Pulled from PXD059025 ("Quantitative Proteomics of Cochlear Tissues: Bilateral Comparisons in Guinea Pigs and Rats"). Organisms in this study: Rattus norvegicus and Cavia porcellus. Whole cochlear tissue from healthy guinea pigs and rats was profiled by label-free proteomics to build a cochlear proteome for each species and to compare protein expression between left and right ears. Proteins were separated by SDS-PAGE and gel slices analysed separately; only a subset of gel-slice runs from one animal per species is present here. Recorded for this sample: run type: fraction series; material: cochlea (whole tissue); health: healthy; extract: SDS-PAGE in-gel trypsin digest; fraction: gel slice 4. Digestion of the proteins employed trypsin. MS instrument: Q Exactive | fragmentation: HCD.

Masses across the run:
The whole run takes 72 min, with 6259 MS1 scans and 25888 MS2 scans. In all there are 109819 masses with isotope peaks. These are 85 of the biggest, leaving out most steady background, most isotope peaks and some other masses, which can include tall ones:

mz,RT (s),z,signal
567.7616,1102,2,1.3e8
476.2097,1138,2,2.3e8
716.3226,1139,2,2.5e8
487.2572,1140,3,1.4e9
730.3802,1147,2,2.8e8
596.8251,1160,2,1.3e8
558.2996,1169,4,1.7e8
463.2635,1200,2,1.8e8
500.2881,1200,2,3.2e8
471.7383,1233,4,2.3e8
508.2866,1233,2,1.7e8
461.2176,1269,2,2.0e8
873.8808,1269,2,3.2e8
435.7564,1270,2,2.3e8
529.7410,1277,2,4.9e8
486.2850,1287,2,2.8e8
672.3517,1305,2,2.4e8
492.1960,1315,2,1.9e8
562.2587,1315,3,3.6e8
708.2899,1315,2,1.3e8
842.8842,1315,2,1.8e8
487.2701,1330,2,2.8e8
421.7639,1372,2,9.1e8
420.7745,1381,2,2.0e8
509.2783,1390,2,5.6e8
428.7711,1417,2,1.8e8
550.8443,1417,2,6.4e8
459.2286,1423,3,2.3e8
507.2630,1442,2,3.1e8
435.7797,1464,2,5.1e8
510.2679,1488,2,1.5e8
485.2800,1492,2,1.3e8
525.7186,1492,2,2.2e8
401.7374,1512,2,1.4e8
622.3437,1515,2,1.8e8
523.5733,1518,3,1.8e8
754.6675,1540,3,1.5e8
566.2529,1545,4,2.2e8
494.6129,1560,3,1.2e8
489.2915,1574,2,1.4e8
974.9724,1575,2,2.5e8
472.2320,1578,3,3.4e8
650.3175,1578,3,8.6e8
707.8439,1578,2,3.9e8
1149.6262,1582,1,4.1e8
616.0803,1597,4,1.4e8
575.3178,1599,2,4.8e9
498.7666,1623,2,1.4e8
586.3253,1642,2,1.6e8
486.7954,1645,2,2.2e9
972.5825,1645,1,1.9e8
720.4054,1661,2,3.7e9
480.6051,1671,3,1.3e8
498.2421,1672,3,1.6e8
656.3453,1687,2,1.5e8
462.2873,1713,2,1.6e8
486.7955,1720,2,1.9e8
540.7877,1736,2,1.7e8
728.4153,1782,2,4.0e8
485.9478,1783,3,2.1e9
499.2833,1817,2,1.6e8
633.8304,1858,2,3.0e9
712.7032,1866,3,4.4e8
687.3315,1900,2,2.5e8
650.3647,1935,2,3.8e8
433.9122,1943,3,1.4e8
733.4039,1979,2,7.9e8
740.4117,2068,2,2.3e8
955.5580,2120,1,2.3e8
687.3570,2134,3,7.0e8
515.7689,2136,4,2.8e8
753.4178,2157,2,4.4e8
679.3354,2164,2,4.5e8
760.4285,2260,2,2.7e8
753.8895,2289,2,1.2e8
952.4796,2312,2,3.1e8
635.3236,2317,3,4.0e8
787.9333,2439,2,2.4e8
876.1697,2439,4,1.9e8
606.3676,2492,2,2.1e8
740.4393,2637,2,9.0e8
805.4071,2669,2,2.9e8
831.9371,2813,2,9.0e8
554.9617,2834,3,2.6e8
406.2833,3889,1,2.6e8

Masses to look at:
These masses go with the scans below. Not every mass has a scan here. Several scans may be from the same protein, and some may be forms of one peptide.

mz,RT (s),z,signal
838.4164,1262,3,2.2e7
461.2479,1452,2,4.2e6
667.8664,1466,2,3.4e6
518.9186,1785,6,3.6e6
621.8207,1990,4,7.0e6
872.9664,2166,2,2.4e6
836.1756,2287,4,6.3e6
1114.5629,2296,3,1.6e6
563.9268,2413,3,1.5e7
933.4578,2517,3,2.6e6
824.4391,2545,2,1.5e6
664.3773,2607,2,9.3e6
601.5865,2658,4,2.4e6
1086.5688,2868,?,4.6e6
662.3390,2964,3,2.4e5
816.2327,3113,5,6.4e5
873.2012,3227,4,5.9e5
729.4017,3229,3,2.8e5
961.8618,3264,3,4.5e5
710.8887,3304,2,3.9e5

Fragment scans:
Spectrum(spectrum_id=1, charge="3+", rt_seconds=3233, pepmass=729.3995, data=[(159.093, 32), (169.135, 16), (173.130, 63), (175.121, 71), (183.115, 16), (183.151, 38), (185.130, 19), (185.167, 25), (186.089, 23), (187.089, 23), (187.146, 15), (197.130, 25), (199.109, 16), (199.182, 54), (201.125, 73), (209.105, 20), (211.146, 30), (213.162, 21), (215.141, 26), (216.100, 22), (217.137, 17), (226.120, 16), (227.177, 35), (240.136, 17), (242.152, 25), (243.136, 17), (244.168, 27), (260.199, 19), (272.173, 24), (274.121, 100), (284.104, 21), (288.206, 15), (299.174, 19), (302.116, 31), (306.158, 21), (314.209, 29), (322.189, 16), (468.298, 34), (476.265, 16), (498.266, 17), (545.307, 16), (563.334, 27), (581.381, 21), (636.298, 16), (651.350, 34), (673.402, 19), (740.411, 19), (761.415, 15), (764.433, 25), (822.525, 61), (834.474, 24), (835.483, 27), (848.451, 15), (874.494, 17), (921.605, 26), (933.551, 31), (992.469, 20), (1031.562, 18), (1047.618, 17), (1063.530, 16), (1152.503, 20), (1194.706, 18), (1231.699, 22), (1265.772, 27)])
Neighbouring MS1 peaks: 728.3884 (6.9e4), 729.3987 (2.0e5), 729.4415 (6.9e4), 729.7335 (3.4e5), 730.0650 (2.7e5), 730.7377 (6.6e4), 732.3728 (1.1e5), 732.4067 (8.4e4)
Assignments:
260.199 → y2 +LK
468.298 → y4 +HA
581.381 → y5 +L
822.525 → y8 +GAL
921.605 → y9 +V
1194.706 → y11 +C[Carbamidomethyl]I
1265.772 → y12 +A
835.483 → y16^2+
302.116 → b2 +DW
992.469 → b9
1152.503 → b10 +C[Carbamidomethyl]
314.209 → y3-NH3
284.104 → b2-H2O
274.121 → a2
242.152 → internal GAL
306.158 → internal PAH
322.189 → internal LHA
476.265 → internal PAHVA
636.298 → internal PAHVAC[Carbamidomethyl]
159.093 → Imm-W
Rank 1: DWSQPAHVAC[Carbamidomethyl]IVGALLHALK, fairly confident, 90%

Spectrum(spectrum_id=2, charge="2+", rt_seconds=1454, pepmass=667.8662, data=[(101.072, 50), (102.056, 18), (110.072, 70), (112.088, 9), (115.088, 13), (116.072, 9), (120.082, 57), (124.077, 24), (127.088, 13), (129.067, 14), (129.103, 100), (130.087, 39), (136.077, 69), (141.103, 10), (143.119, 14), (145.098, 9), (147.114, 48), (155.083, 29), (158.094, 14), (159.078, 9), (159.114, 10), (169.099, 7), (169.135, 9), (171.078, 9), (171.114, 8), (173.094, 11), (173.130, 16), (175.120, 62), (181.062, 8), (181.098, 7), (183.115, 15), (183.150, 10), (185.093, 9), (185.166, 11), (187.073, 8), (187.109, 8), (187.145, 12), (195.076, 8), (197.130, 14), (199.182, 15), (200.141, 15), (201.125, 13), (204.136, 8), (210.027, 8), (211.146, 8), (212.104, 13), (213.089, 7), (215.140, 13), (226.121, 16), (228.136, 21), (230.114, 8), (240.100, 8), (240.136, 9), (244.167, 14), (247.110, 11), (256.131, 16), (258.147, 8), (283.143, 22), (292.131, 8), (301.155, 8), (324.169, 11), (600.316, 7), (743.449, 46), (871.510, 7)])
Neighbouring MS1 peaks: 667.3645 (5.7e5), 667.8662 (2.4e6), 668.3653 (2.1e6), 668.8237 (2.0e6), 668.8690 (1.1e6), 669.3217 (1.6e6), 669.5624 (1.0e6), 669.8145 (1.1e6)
Assignments:
175.120 → y1 +R
743.449 → y7
871.510 → y8 +Q
173.094 → b2 +AT
301.155 → b3 +Q
158.094 → y1-NH3
155.083 → b2-H2O
283.143 → b3-H2O
145.098 → a2
240.136 → internal ASV-H2O
258.147 → internal ASV
101.072 → Imm-Q
112.088 → Imm-R-NH3
136.077 → Imm-Y
Rank 1: ATQYQPLTASVR, fairly confident, 90%

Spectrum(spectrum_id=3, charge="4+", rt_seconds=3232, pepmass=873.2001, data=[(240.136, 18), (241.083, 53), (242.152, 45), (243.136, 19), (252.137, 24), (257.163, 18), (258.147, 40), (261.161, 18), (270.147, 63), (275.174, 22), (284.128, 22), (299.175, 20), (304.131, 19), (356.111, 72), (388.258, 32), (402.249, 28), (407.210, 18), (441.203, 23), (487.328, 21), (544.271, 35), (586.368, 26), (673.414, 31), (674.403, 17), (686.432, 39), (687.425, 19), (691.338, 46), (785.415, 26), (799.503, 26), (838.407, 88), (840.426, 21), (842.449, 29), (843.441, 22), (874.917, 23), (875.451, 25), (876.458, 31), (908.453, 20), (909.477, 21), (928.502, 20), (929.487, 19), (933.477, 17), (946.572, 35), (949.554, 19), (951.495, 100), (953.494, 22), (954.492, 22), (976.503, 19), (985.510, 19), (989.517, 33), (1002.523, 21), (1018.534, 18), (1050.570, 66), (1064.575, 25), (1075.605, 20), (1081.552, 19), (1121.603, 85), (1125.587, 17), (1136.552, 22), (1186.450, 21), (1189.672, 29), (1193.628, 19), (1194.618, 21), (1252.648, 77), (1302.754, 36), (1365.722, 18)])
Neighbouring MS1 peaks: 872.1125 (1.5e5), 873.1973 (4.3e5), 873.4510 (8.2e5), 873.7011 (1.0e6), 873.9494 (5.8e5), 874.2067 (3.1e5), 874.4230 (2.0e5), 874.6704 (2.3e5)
Assignments:
275.174 → y2 +QK
388.258 → y3 +L
487.328 → y4 +V
686.432 → y6 +AQ
799.503 → y7 +L
946.572 → y8 +F
1075.605 → y9 +E
1189.672 → y10 +N
1302.754 → y11 +L
985.510 → y17^2+
874.917 → b15^2+
257.163 → y2-H2O
258.147 → y2-NH3
976.503 → y17-H2O^2+
241.083 → b2-H2O
356.111 → b3-H2O
299.175 → internal AQV
Rank 1: EEDLNSFSIEDLKDLSSHQLNEFLAQVLQK, fairly confident, 90%

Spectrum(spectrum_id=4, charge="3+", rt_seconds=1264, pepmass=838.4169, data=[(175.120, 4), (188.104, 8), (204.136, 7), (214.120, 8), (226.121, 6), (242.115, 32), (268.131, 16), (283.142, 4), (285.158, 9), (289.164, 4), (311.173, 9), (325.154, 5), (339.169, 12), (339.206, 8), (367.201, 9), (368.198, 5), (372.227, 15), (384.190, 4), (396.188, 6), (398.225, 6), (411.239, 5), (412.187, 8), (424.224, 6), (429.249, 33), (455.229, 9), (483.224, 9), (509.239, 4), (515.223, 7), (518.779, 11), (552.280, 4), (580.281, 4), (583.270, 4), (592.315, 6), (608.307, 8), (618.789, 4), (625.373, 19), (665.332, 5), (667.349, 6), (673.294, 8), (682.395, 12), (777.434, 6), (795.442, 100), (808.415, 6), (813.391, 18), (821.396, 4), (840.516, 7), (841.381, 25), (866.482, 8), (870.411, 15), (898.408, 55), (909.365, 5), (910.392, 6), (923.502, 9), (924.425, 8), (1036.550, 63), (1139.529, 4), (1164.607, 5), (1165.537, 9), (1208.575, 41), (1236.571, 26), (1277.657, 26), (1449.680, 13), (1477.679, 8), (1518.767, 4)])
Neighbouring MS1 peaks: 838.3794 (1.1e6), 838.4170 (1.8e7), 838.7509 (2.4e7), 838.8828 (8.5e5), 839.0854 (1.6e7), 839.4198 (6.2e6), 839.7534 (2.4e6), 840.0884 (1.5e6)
Assignments: none made
Rank 1: no peptide assigned

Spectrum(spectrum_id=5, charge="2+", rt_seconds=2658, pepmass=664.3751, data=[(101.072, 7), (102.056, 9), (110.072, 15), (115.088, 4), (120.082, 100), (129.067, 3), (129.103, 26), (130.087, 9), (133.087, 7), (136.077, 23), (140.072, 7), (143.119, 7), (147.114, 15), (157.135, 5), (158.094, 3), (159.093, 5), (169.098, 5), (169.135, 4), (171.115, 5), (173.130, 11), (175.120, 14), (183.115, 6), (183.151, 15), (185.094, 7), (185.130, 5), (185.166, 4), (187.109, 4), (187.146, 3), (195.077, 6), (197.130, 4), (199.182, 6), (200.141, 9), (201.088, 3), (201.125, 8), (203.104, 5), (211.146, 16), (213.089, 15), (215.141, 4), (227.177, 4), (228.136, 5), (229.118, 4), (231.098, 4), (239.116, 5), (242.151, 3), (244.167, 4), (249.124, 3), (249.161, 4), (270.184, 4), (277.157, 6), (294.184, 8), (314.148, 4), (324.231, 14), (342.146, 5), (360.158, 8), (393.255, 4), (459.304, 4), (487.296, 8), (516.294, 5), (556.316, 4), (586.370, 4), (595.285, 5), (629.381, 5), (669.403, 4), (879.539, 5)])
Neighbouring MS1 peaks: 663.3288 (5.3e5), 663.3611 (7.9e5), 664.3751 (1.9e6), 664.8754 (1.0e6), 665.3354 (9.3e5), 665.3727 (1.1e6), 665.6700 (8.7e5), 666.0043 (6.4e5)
Assignments:
147.114 → y1 +K
294.184 → y2 +F
393.255 → y3 +V
556.316 → y4 +Y
669.403 → y5 +L
879.539 → y7 +PI
231.098 → b2 +ET
129.103 → y1-H2O
130.087 → y1-NH3
277.157 → y2-NH3
213.089 → b2-H2O
360.158 → b3-H2O
102.056 → a1
203.104 → a2
169.098 → internal AP
183.151 → internal PI-CO
199.182 → internal IL-CO
211.146 → internal PI
227.177 → internal IL
249.124 → internal TF
324.231 → internal PIL
487.296 → internal PILY
120.082 → Imm-F
136.077 → Imm-Y
Rank 1: ETFAPILYVFK, confident, 99%

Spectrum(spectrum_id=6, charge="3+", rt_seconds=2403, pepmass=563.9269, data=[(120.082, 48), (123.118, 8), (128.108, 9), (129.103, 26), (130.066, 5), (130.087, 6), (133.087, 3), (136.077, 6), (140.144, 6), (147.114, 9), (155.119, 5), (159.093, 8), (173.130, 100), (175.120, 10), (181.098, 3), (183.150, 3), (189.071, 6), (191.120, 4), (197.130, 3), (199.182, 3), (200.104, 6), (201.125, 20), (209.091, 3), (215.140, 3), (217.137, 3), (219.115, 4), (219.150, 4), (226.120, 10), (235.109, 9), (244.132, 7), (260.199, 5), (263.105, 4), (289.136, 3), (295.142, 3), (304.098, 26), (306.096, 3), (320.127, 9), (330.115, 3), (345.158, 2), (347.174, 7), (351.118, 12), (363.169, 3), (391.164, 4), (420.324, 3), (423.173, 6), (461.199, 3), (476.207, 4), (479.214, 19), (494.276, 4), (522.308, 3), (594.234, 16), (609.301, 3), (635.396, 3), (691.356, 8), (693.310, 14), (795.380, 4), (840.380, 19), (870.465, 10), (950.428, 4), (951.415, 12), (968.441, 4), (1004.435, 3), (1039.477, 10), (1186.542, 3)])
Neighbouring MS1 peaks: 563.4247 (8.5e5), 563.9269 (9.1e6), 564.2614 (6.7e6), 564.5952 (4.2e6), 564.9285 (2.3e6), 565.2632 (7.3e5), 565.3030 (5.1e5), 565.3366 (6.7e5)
Assignments:
840.380 → y8
968.441 → y9 +Q
951.415 → b8
200.104 → y2-H2O
950.428 → y9-H2O
1004.435 → b9-H2O
120.082 → Imm-F
Rank 1: ENPFSFQTATTTM[Oxidation]QA, tentative, 50%

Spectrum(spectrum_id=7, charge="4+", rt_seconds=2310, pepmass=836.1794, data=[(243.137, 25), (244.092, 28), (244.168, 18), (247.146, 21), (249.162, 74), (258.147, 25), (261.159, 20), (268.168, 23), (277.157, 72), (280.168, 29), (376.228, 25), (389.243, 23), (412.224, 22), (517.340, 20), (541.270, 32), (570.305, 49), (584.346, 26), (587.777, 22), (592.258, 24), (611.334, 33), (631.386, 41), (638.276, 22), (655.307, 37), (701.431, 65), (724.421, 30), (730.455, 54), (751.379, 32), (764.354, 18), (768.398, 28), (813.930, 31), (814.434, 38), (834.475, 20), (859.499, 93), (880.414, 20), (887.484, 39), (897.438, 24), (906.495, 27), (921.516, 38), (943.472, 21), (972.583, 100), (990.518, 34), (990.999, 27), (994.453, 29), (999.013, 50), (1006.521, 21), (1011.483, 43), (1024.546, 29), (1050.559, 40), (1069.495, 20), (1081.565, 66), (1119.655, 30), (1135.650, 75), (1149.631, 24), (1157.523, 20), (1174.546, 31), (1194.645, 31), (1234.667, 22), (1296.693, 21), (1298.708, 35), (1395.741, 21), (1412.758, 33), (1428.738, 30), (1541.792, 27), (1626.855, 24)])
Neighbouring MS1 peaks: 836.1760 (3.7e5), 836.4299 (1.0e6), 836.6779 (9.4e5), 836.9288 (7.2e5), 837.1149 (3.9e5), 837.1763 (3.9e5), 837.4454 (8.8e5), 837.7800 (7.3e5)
Assignments:
570.305 → y5
1234.667 → y10
412.224 → y10^3+
814.434 → y14^2+
999.013 → y18^2+
Rank 1: VDYQTGPIVWGEPGTNGQHAFYQLIHQGTK, tentative, 60%
Likely co-fragmented peptide: SIPTVNENLENYYLEVNKLEK, 3+, precursor 837.11. Ions: y3 389.243, y4 517.340, y5 631.386, y6 730.455, y7 859.499, y8 972.583, y9 1135.650, y10 1298.708, y11 1412.758, y12 1541.792

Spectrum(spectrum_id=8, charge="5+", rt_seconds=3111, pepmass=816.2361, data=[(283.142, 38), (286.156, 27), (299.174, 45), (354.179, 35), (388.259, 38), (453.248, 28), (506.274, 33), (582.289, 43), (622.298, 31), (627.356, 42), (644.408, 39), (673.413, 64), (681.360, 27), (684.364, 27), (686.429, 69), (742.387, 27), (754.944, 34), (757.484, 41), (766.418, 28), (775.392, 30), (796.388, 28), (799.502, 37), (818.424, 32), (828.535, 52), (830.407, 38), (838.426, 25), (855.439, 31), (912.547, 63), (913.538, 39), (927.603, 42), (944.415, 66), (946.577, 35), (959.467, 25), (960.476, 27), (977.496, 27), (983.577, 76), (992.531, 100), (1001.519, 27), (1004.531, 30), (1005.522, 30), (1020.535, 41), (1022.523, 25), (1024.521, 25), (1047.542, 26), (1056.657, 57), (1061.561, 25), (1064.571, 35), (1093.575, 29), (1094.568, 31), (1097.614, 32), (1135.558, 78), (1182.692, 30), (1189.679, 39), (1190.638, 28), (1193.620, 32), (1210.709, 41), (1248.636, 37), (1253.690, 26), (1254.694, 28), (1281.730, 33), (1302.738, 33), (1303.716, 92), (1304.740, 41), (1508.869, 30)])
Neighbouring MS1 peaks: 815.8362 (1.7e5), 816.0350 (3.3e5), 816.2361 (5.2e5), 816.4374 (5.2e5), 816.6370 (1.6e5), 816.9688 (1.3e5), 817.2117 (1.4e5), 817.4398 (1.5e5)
Assignments:
388.259 → y3 +LQK
686.429 → y6 +AQV
799.502 → y7 +L
946.577 → y8 +F
1189.679 → y10 +NE
1302.738 → y11 +L
286.156 → b2 +WV
959.467 → b8
1097.614 → y19-NH3^2+
960.476 → b8 isotope
Rank 1: WVTAKEEDLNSFSIEDLKDLSSHQLNEFLAQVLQK isolated at M+2, tentative, 50% / WVTAKEEDLN[Deamidated]SFSIEDLKDLSSHQLNEFLAQVLQK isolated at M+1, doubtful, 5%

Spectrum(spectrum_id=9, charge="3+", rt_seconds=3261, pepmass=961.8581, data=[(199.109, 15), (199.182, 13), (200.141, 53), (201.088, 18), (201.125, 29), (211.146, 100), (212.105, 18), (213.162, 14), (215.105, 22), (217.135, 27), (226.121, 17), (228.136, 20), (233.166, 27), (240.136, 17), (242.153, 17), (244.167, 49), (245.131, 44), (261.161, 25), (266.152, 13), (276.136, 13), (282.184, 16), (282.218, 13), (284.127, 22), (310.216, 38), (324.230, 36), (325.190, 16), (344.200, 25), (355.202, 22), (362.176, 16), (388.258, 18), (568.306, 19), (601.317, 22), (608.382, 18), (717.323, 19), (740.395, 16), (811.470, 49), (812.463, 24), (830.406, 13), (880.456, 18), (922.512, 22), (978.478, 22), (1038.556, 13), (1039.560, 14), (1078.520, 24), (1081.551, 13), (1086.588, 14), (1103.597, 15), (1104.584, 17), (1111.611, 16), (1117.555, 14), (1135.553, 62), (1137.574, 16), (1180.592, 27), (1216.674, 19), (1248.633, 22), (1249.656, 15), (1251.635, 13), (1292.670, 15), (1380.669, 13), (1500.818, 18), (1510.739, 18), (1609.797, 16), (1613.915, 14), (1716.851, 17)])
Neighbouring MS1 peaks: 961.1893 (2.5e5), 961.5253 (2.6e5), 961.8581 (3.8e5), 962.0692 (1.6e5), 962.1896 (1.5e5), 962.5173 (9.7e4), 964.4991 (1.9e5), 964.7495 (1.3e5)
Assignments:
388.258 → y4
880.456 → y8
1180.592 → y11 +GKD
228.136 → b2 +NI
325.190 → b3 +P
201.125 → y2-NH3
200.141 → a2
Rank 1: NIPLLFLQNITGFMVGKDYEAEGIAK isolated at M+2, tentative, 55%

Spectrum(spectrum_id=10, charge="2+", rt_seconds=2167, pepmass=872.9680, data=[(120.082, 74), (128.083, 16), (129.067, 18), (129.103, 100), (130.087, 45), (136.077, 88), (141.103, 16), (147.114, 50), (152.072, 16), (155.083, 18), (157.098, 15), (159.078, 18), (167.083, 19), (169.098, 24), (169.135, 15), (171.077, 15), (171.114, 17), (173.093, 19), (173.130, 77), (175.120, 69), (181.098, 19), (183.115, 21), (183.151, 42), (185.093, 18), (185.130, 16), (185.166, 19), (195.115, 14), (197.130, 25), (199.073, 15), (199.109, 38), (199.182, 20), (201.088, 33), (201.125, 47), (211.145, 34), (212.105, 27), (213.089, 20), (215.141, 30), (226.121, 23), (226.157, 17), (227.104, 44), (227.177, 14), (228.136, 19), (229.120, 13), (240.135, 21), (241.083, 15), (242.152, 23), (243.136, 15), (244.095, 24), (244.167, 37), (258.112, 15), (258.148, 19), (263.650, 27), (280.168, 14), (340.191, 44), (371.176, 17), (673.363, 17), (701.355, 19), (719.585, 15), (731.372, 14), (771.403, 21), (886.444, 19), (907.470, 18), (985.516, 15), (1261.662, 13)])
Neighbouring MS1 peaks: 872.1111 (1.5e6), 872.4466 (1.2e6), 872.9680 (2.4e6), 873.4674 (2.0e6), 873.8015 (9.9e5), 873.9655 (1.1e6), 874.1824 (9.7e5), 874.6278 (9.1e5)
Assignments:
175.120 → y1 +R
886.444 → y9
985.516 → y10 +V
1261.662 → y12 +YL
211.145 → b2 +LP
371.176 → b3 +C[Carbamidomethyl]
183.151 → a2
136.077 → Imm-Y
Rank 1: LPC[Carbamidomethyl]IYLVDSGGANLPR, fairly confident, 90%

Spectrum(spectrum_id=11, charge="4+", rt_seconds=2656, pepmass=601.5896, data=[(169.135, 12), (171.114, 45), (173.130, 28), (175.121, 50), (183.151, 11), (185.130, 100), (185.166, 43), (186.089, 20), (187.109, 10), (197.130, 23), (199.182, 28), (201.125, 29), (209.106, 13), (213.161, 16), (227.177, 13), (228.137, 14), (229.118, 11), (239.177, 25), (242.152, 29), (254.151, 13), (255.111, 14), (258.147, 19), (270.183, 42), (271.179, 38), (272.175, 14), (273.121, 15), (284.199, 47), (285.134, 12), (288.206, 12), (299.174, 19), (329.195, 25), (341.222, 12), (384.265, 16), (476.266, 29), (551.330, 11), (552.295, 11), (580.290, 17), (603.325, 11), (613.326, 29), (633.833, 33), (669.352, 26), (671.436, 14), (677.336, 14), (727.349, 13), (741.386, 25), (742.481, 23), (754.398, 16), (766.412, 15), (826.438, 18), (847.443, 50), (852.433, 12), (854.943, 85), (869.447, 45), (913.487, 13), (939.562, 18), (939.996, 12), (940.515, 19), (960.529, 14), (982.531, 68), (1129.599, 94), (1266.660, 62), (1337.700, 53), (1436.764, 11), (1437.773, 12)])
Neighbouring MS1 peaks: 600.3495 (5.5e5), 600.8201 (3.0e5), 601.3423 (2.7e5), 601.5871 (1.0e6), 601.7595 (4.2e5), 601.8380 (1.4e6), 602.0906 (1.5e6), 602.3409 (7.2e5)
Assignments:
175.121 → y1 +R
272.175 → y2 +P
329.195 → y3 +G
476.266 → y4 +F
613.326 → y5 +H
741.386 → y6 +Q
869.447 → y7 +Q
982.531 → y8 +L
1129.599 → y9 +F
1266.660 → y10 +H
633.833 → y10^2+
1337.700 → y11 +A
669.352 → y11^2+
1436.764 → y12 +V
826.438 → y15^2+ +GSA
854.943 → y16^2+ +G
939.996 → y18^2+ +GI
185.130 → b2 +IA
284.199 → b3 +V
171.114 → internal AV
185.166 → internal VI-CO
186.089 → internal GAG
209.106 → internal AH
213.161 → internal VI
228.137 → internal GIG
242.152 → internal LQ
258.147 → internal SAV
270.183 → internal VIG
273.121 → internal GGSA
299.174 → internal IGAG
341.222 → internal AVIG
1437.773 → y12 isotope
Rank 1: IAVIGAGIGGSAVAHFLQQHFGPR, confident, 99%

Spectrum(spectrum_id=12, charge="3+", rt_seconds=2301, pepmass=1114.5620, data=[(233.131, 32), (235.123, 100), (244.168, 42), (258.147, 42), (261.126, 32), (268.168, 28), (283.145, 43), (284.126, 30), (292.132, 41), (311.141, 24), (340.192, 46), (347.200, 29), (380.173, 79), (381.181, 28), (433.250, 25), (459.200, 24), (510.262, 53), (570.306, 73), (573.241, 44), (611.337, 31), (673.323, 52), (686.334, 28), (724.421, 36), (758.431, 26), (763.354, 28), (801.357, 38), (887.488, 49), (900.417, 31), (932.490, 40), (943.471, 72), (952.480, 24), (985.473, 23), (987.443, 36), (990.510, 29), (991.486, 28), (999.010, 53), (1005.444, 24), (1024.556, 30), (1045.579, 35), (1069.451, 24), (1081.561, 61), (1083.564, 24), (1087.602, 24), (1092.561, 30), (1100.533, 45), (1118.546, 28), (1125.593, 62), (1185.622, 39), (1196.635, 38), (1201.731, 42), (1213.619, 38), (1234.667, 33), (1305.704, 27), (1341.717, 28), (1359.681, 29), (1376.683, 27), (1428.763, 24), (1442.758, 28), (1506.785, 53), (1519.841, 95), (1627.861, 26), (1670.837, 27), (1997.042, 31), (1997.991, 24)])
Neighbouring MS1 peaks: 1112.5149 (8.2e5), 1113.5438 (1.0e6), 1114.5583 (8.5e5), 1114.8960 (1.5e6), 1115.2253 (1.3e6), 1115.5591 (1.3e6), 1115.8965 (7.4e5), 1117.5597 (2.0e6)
Assignments:
433.250 → y4
570.306 → y5 +H
1087.602 → y9
1234.667 → y10 +F
1305.704 → y11 +A
1442.758 → y12 +H
1627.861 → y14 +GQ
1997.042 → y18
999.010 → y18^2+
990.510 → y18-NH3^2+
1359.681 → y25-NH3^2+
Rank 1: VDYQTGPIVWGEPGTNGQHAFYQLIHQGTK, tentative, 60%

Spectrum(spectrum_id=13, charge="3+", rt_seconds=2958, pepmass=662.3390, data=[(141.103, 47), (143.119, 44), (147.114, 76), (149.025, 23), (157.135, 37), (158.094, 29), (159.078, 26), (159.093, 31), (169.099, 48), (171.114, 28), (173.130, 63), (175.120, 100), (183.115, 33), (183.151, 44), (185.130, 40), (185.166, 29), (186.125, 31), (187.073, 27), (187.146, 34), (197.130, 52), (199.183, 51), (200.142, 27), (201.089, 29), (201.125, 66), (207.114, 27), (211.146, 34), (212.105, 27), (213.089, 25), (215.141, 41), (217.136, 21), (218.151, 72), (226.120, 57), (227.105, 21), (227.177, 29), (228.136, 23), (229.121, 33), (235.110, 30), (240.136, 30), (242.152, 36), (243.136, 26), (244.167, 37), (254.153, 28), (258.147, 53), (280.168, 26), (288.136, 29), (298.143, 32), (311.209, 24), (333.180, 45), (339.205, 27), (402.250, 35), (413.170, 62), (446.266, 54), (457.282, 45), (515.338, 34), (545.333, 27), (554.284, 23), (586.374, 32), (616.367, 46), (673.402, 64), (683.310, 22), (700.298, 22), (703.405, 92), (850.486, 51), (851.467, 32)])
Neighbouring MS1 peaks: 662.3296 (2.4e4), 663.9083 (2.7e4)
Assignments:
147.114 → y1 +K
218.151 → y2 +A
333.180 → y3 +D
446.266 → y4 +I
545.333 → y5 +V
616.367 → y6 +A
703.405 → y7 +S
683.310 → b7
200.142 → y2-H2O
201.125 → y2-NH3
240.136 → internal SAV-H2O
258.147 → internal SAV
298.143 → internal PAE
413.170 → internal PAED
Rank 1: VGNPAEDFGTFFSAVIDAK, fairly confident, 90%

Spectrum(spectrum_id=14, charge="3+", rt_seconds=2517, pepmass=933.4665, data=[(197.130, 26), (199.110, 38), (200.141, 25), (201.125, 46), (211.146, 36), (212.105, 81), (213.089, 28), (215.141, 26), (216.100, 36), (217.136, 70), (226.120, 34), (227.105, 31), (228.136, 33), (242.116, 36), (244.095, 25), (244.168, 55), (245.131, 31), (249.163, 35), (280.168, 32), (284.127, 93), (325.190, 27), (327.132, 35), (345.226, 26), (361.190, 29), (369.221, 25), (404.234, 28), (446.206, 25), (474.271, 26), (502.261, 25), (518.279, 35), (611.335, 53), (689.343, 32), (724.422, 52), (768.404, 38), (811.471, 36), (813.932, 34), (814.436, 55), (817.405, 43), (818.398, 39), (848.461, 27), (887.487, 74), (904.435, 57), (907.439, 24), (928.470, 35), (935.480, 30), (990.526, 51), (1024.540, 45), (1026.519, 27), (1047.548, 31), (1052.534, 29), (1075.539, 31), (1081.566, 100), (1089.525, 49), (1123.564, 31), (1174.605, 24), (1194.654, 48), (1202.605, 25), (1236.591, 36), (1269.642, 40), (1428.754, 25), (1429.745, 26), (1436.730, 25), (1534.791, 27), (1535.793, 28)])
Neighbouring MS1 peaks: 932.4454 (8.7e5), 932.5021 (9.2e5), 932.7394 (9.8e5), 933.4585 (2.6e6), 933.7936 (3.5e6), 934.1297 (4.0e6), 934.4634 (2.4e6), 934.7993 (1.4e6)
Assignments:
404.234 → y3 +WAK
518.279 → y4 +N
689.343 → y6 +GN
817.405 → y8 +GA
904.435 → y9 +S
1089.525 → y11 +GQ
1236.591 → y12 +F
242.116 → b3 +SGP
446.206 → b5 +FG
990.526 → b9
1202.605 → b11 +PD
200.141 → y2-H2O
201.125 → y2-NH3
1174.605 → a11
Rank 1: SGPFGQIFRPDNFVFGQSGAGNNWAK, fairly confident, 90%

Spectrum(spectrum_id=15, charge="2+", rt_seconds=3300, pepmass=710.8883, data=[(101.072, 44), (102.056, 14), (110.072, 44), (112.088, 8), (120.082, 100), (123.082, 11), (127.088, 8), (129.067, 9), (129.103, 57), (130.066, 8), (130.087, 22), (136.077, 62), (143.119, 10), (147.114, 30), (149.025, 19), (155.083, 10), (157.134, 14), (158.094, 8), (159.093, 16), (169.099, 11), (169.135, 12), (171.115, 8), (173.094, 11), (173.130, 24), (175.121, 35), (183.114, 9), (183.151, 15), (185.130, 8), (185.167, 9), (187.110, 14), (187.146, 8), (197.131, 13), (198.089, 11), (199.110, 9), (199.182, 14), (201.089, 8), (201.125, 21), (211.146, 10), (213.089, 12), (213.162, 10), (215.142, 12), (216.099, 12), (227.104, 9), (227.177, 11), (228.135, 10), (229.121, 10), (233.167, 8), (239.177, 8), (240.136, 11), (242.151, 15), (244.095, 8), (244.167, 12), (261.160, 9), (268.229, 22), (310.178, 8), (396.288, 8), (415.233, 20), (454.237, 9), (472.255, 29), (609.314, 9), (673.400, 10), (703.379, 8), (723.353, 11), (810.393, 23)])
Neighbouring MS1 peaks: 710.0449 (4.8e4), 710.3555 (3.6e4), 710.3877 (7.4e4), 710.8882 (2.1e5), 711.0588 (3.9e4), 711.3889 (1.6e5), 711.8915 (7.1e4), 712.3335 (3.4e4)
Assignments: none made
Rank 1: unassigned

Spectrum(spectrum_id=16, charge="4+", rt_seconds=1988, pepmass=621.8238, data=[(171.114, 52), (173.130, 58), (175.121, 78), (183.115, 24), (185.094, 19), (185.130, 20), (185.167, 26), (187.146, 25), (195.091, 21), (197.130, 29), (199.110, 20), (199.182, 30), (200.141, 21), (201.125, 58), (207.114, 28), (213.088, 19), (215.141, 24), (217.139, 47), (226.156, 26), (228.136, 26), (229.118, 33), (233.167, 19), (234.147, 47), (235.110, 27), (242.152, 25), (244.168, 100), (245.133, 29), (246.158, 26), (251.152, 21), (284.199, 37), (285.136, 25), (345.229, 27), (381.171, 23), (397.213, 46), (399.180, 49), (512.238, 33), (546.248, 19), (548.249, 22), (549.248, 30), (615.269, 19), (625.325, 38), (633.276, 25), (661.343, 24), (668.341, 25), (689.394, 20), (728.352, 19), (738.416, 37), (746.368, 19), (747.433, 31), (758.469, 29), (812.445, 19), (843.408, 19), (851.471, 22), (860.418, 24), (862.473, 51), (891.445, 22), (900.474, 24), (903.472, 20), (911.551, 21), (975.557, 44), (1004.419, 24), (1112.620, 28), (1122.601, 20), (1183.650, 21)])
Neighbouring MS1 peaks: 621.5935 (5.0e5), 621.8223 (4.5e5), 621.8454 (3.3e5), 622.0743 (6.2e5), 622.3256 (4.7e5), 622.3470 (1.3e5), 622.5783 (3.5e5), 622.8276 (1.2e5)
Assignments:
234.147 → y2 +SK
397.213 → y3 +Y
199.110 → y3^2+
512.238 → y4 +D
625.325 → y5 +L
738.416 → y6 +L
399.180 → b3 +FNH
546.248 → b4 +F
633.276 → b5 +S
746.368 → b6 +L
860.418 → b7 +N
381.171 → b3-H2O
615.269 → b5-H2O
728.352 → b6-H2O
Rank 1: FNHFSLNLNTNHGHILLDYSK, confident, 99%

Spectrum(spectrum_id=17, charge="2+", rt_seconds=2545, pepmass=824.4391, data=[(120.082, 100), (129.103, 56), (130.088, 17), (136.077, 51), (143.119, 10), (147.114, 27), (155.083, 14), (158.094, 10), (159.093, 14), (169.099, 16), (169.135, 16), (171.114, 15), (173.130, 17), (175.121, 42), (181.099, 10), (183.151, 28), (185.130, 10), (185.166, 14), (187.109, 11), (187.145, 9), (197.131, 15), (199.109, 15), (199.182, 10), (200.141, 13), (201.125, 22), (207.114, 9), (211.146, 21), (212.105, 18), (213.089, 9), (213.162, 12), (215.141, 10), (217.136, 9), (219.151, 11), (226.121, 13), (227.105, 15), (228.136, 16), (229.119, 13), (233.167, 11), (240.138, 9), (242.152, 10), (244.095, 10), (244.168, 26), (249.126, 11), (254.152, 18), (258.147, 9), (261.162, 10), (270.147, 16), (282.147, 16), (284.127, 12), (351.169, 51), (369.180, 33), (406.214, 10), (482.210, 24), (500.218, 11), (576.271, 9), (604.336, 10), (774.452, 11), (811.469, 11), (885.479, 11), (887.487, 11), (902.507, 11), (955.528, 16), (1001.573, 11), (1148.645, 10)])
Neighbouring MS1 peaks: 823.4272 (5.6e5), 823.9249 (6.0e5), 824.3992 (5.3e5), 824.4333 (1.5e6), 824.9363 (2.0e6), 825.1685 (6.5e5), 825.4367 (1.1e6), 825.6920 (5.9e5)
Assignments:
147.114 → y1 +K
604.336 → y5
774.452 → y7 +AV
902.507 → y8 +Q
1001.573 → y9 +V
1148.645 → y10 +F
282.147 → b3 +[Gln->pyro-Glu]-QAV
369.180 → b4 +S
500.218 → b5 +M
129.103 → y1-H2O
130.088 → y1-NH3
885.479 → y8-NH3
351.169 → b4-H2O
482.210 → b5-H2O
155.083 → a2
254.152 → a3
240.138 → internal AVS-H2O
258.147 → internal AVS
120.082 → Imm-F
Rank 1: [Gln->pyro-Glu]-QAVSMFVQAVEEAKK, confident, 99%

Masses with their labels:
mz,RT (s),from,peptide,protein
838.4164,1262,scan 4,unassigned,-
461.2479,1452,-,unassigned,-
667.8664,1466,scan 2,ATQYQPLTASVR,Epb42
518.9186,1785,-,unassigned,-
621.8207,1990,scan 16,FNHFSLNLNTNHGHILLDYSK,Gpi
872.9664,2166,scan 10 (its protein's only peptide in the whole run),LPC[Carbamidomethyl]IYLVDSGGANLPR,Mccc2 (rests on one peptide)
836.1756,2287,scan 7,VDYQTGPIVWGEPGTNGQHAFYQLIHQGTK (uncertain),"Gpi, if the peptide is right"
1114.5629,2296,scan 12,VDYQTGPIVWGEPGTNGQHAFYQLIHQGTK (uncertain),"Gpi, if the peptide is right"
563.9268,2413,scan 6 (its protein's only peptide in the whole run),ENPFSFQTATTTM[Oxidation]QA (uncertain),"Nsmf, if the peptide is right (rests on one peptide)"
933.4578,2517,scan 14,SGPFGQIFRPDNFVFGQSGAGNNWAK,Tubb5 (or a close relative)
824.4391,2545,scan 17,[Gln->pyro-Glu]-QAVSMFVQAVEEAKK,Aldh7a1
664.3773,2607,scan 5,ETFAPILYVFK,Aldh7a1
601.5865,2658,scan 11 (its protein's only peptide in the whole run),IAVIGAGIGGSAVAHFLQQHFGPR,Pcyox1l (rests on one peptide)
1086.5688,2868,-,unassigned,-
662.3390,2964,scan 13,VGNPAEDFGTFFSAVIDAK,Aldh4a1
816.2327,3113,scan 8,WVTAKEEDLNSFSIEDLKDLSSHQLNEFLAQVLQK isolated at M+2 (uncertain),"Lta4h, if the peptide is right"
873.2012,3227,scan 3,EEDLNSFSIEDLKDLSSHQLNEFLAQVLQK,Lta4h
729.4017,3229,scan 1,DWSQPAHVAC[Carbamidomethyl]IVGALLHALK,Epb42
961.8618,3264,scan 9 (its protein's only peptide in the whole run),NIPLLFLQNITGFMVGKDYEAEGIAK isolated at M+2 (uncertain),"Mccc2, if the peptide is right (rests on one peptide)"
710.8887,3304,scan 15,unassigned,-

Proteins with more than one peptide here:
- Scans 1 and 2: 2 peptides of Protein 4.2 (Epb42, A6HPL9). These scans cover residues 204-223 and 596-607 of its 689 residues.
- Scans 5 and 17: 2 peptides of Alpha-aminoadipic semialdehyde dehydrogenase (Aldh7a1, Q64057). These scans cover residues 376-390 and 427-437 of its 539 residues.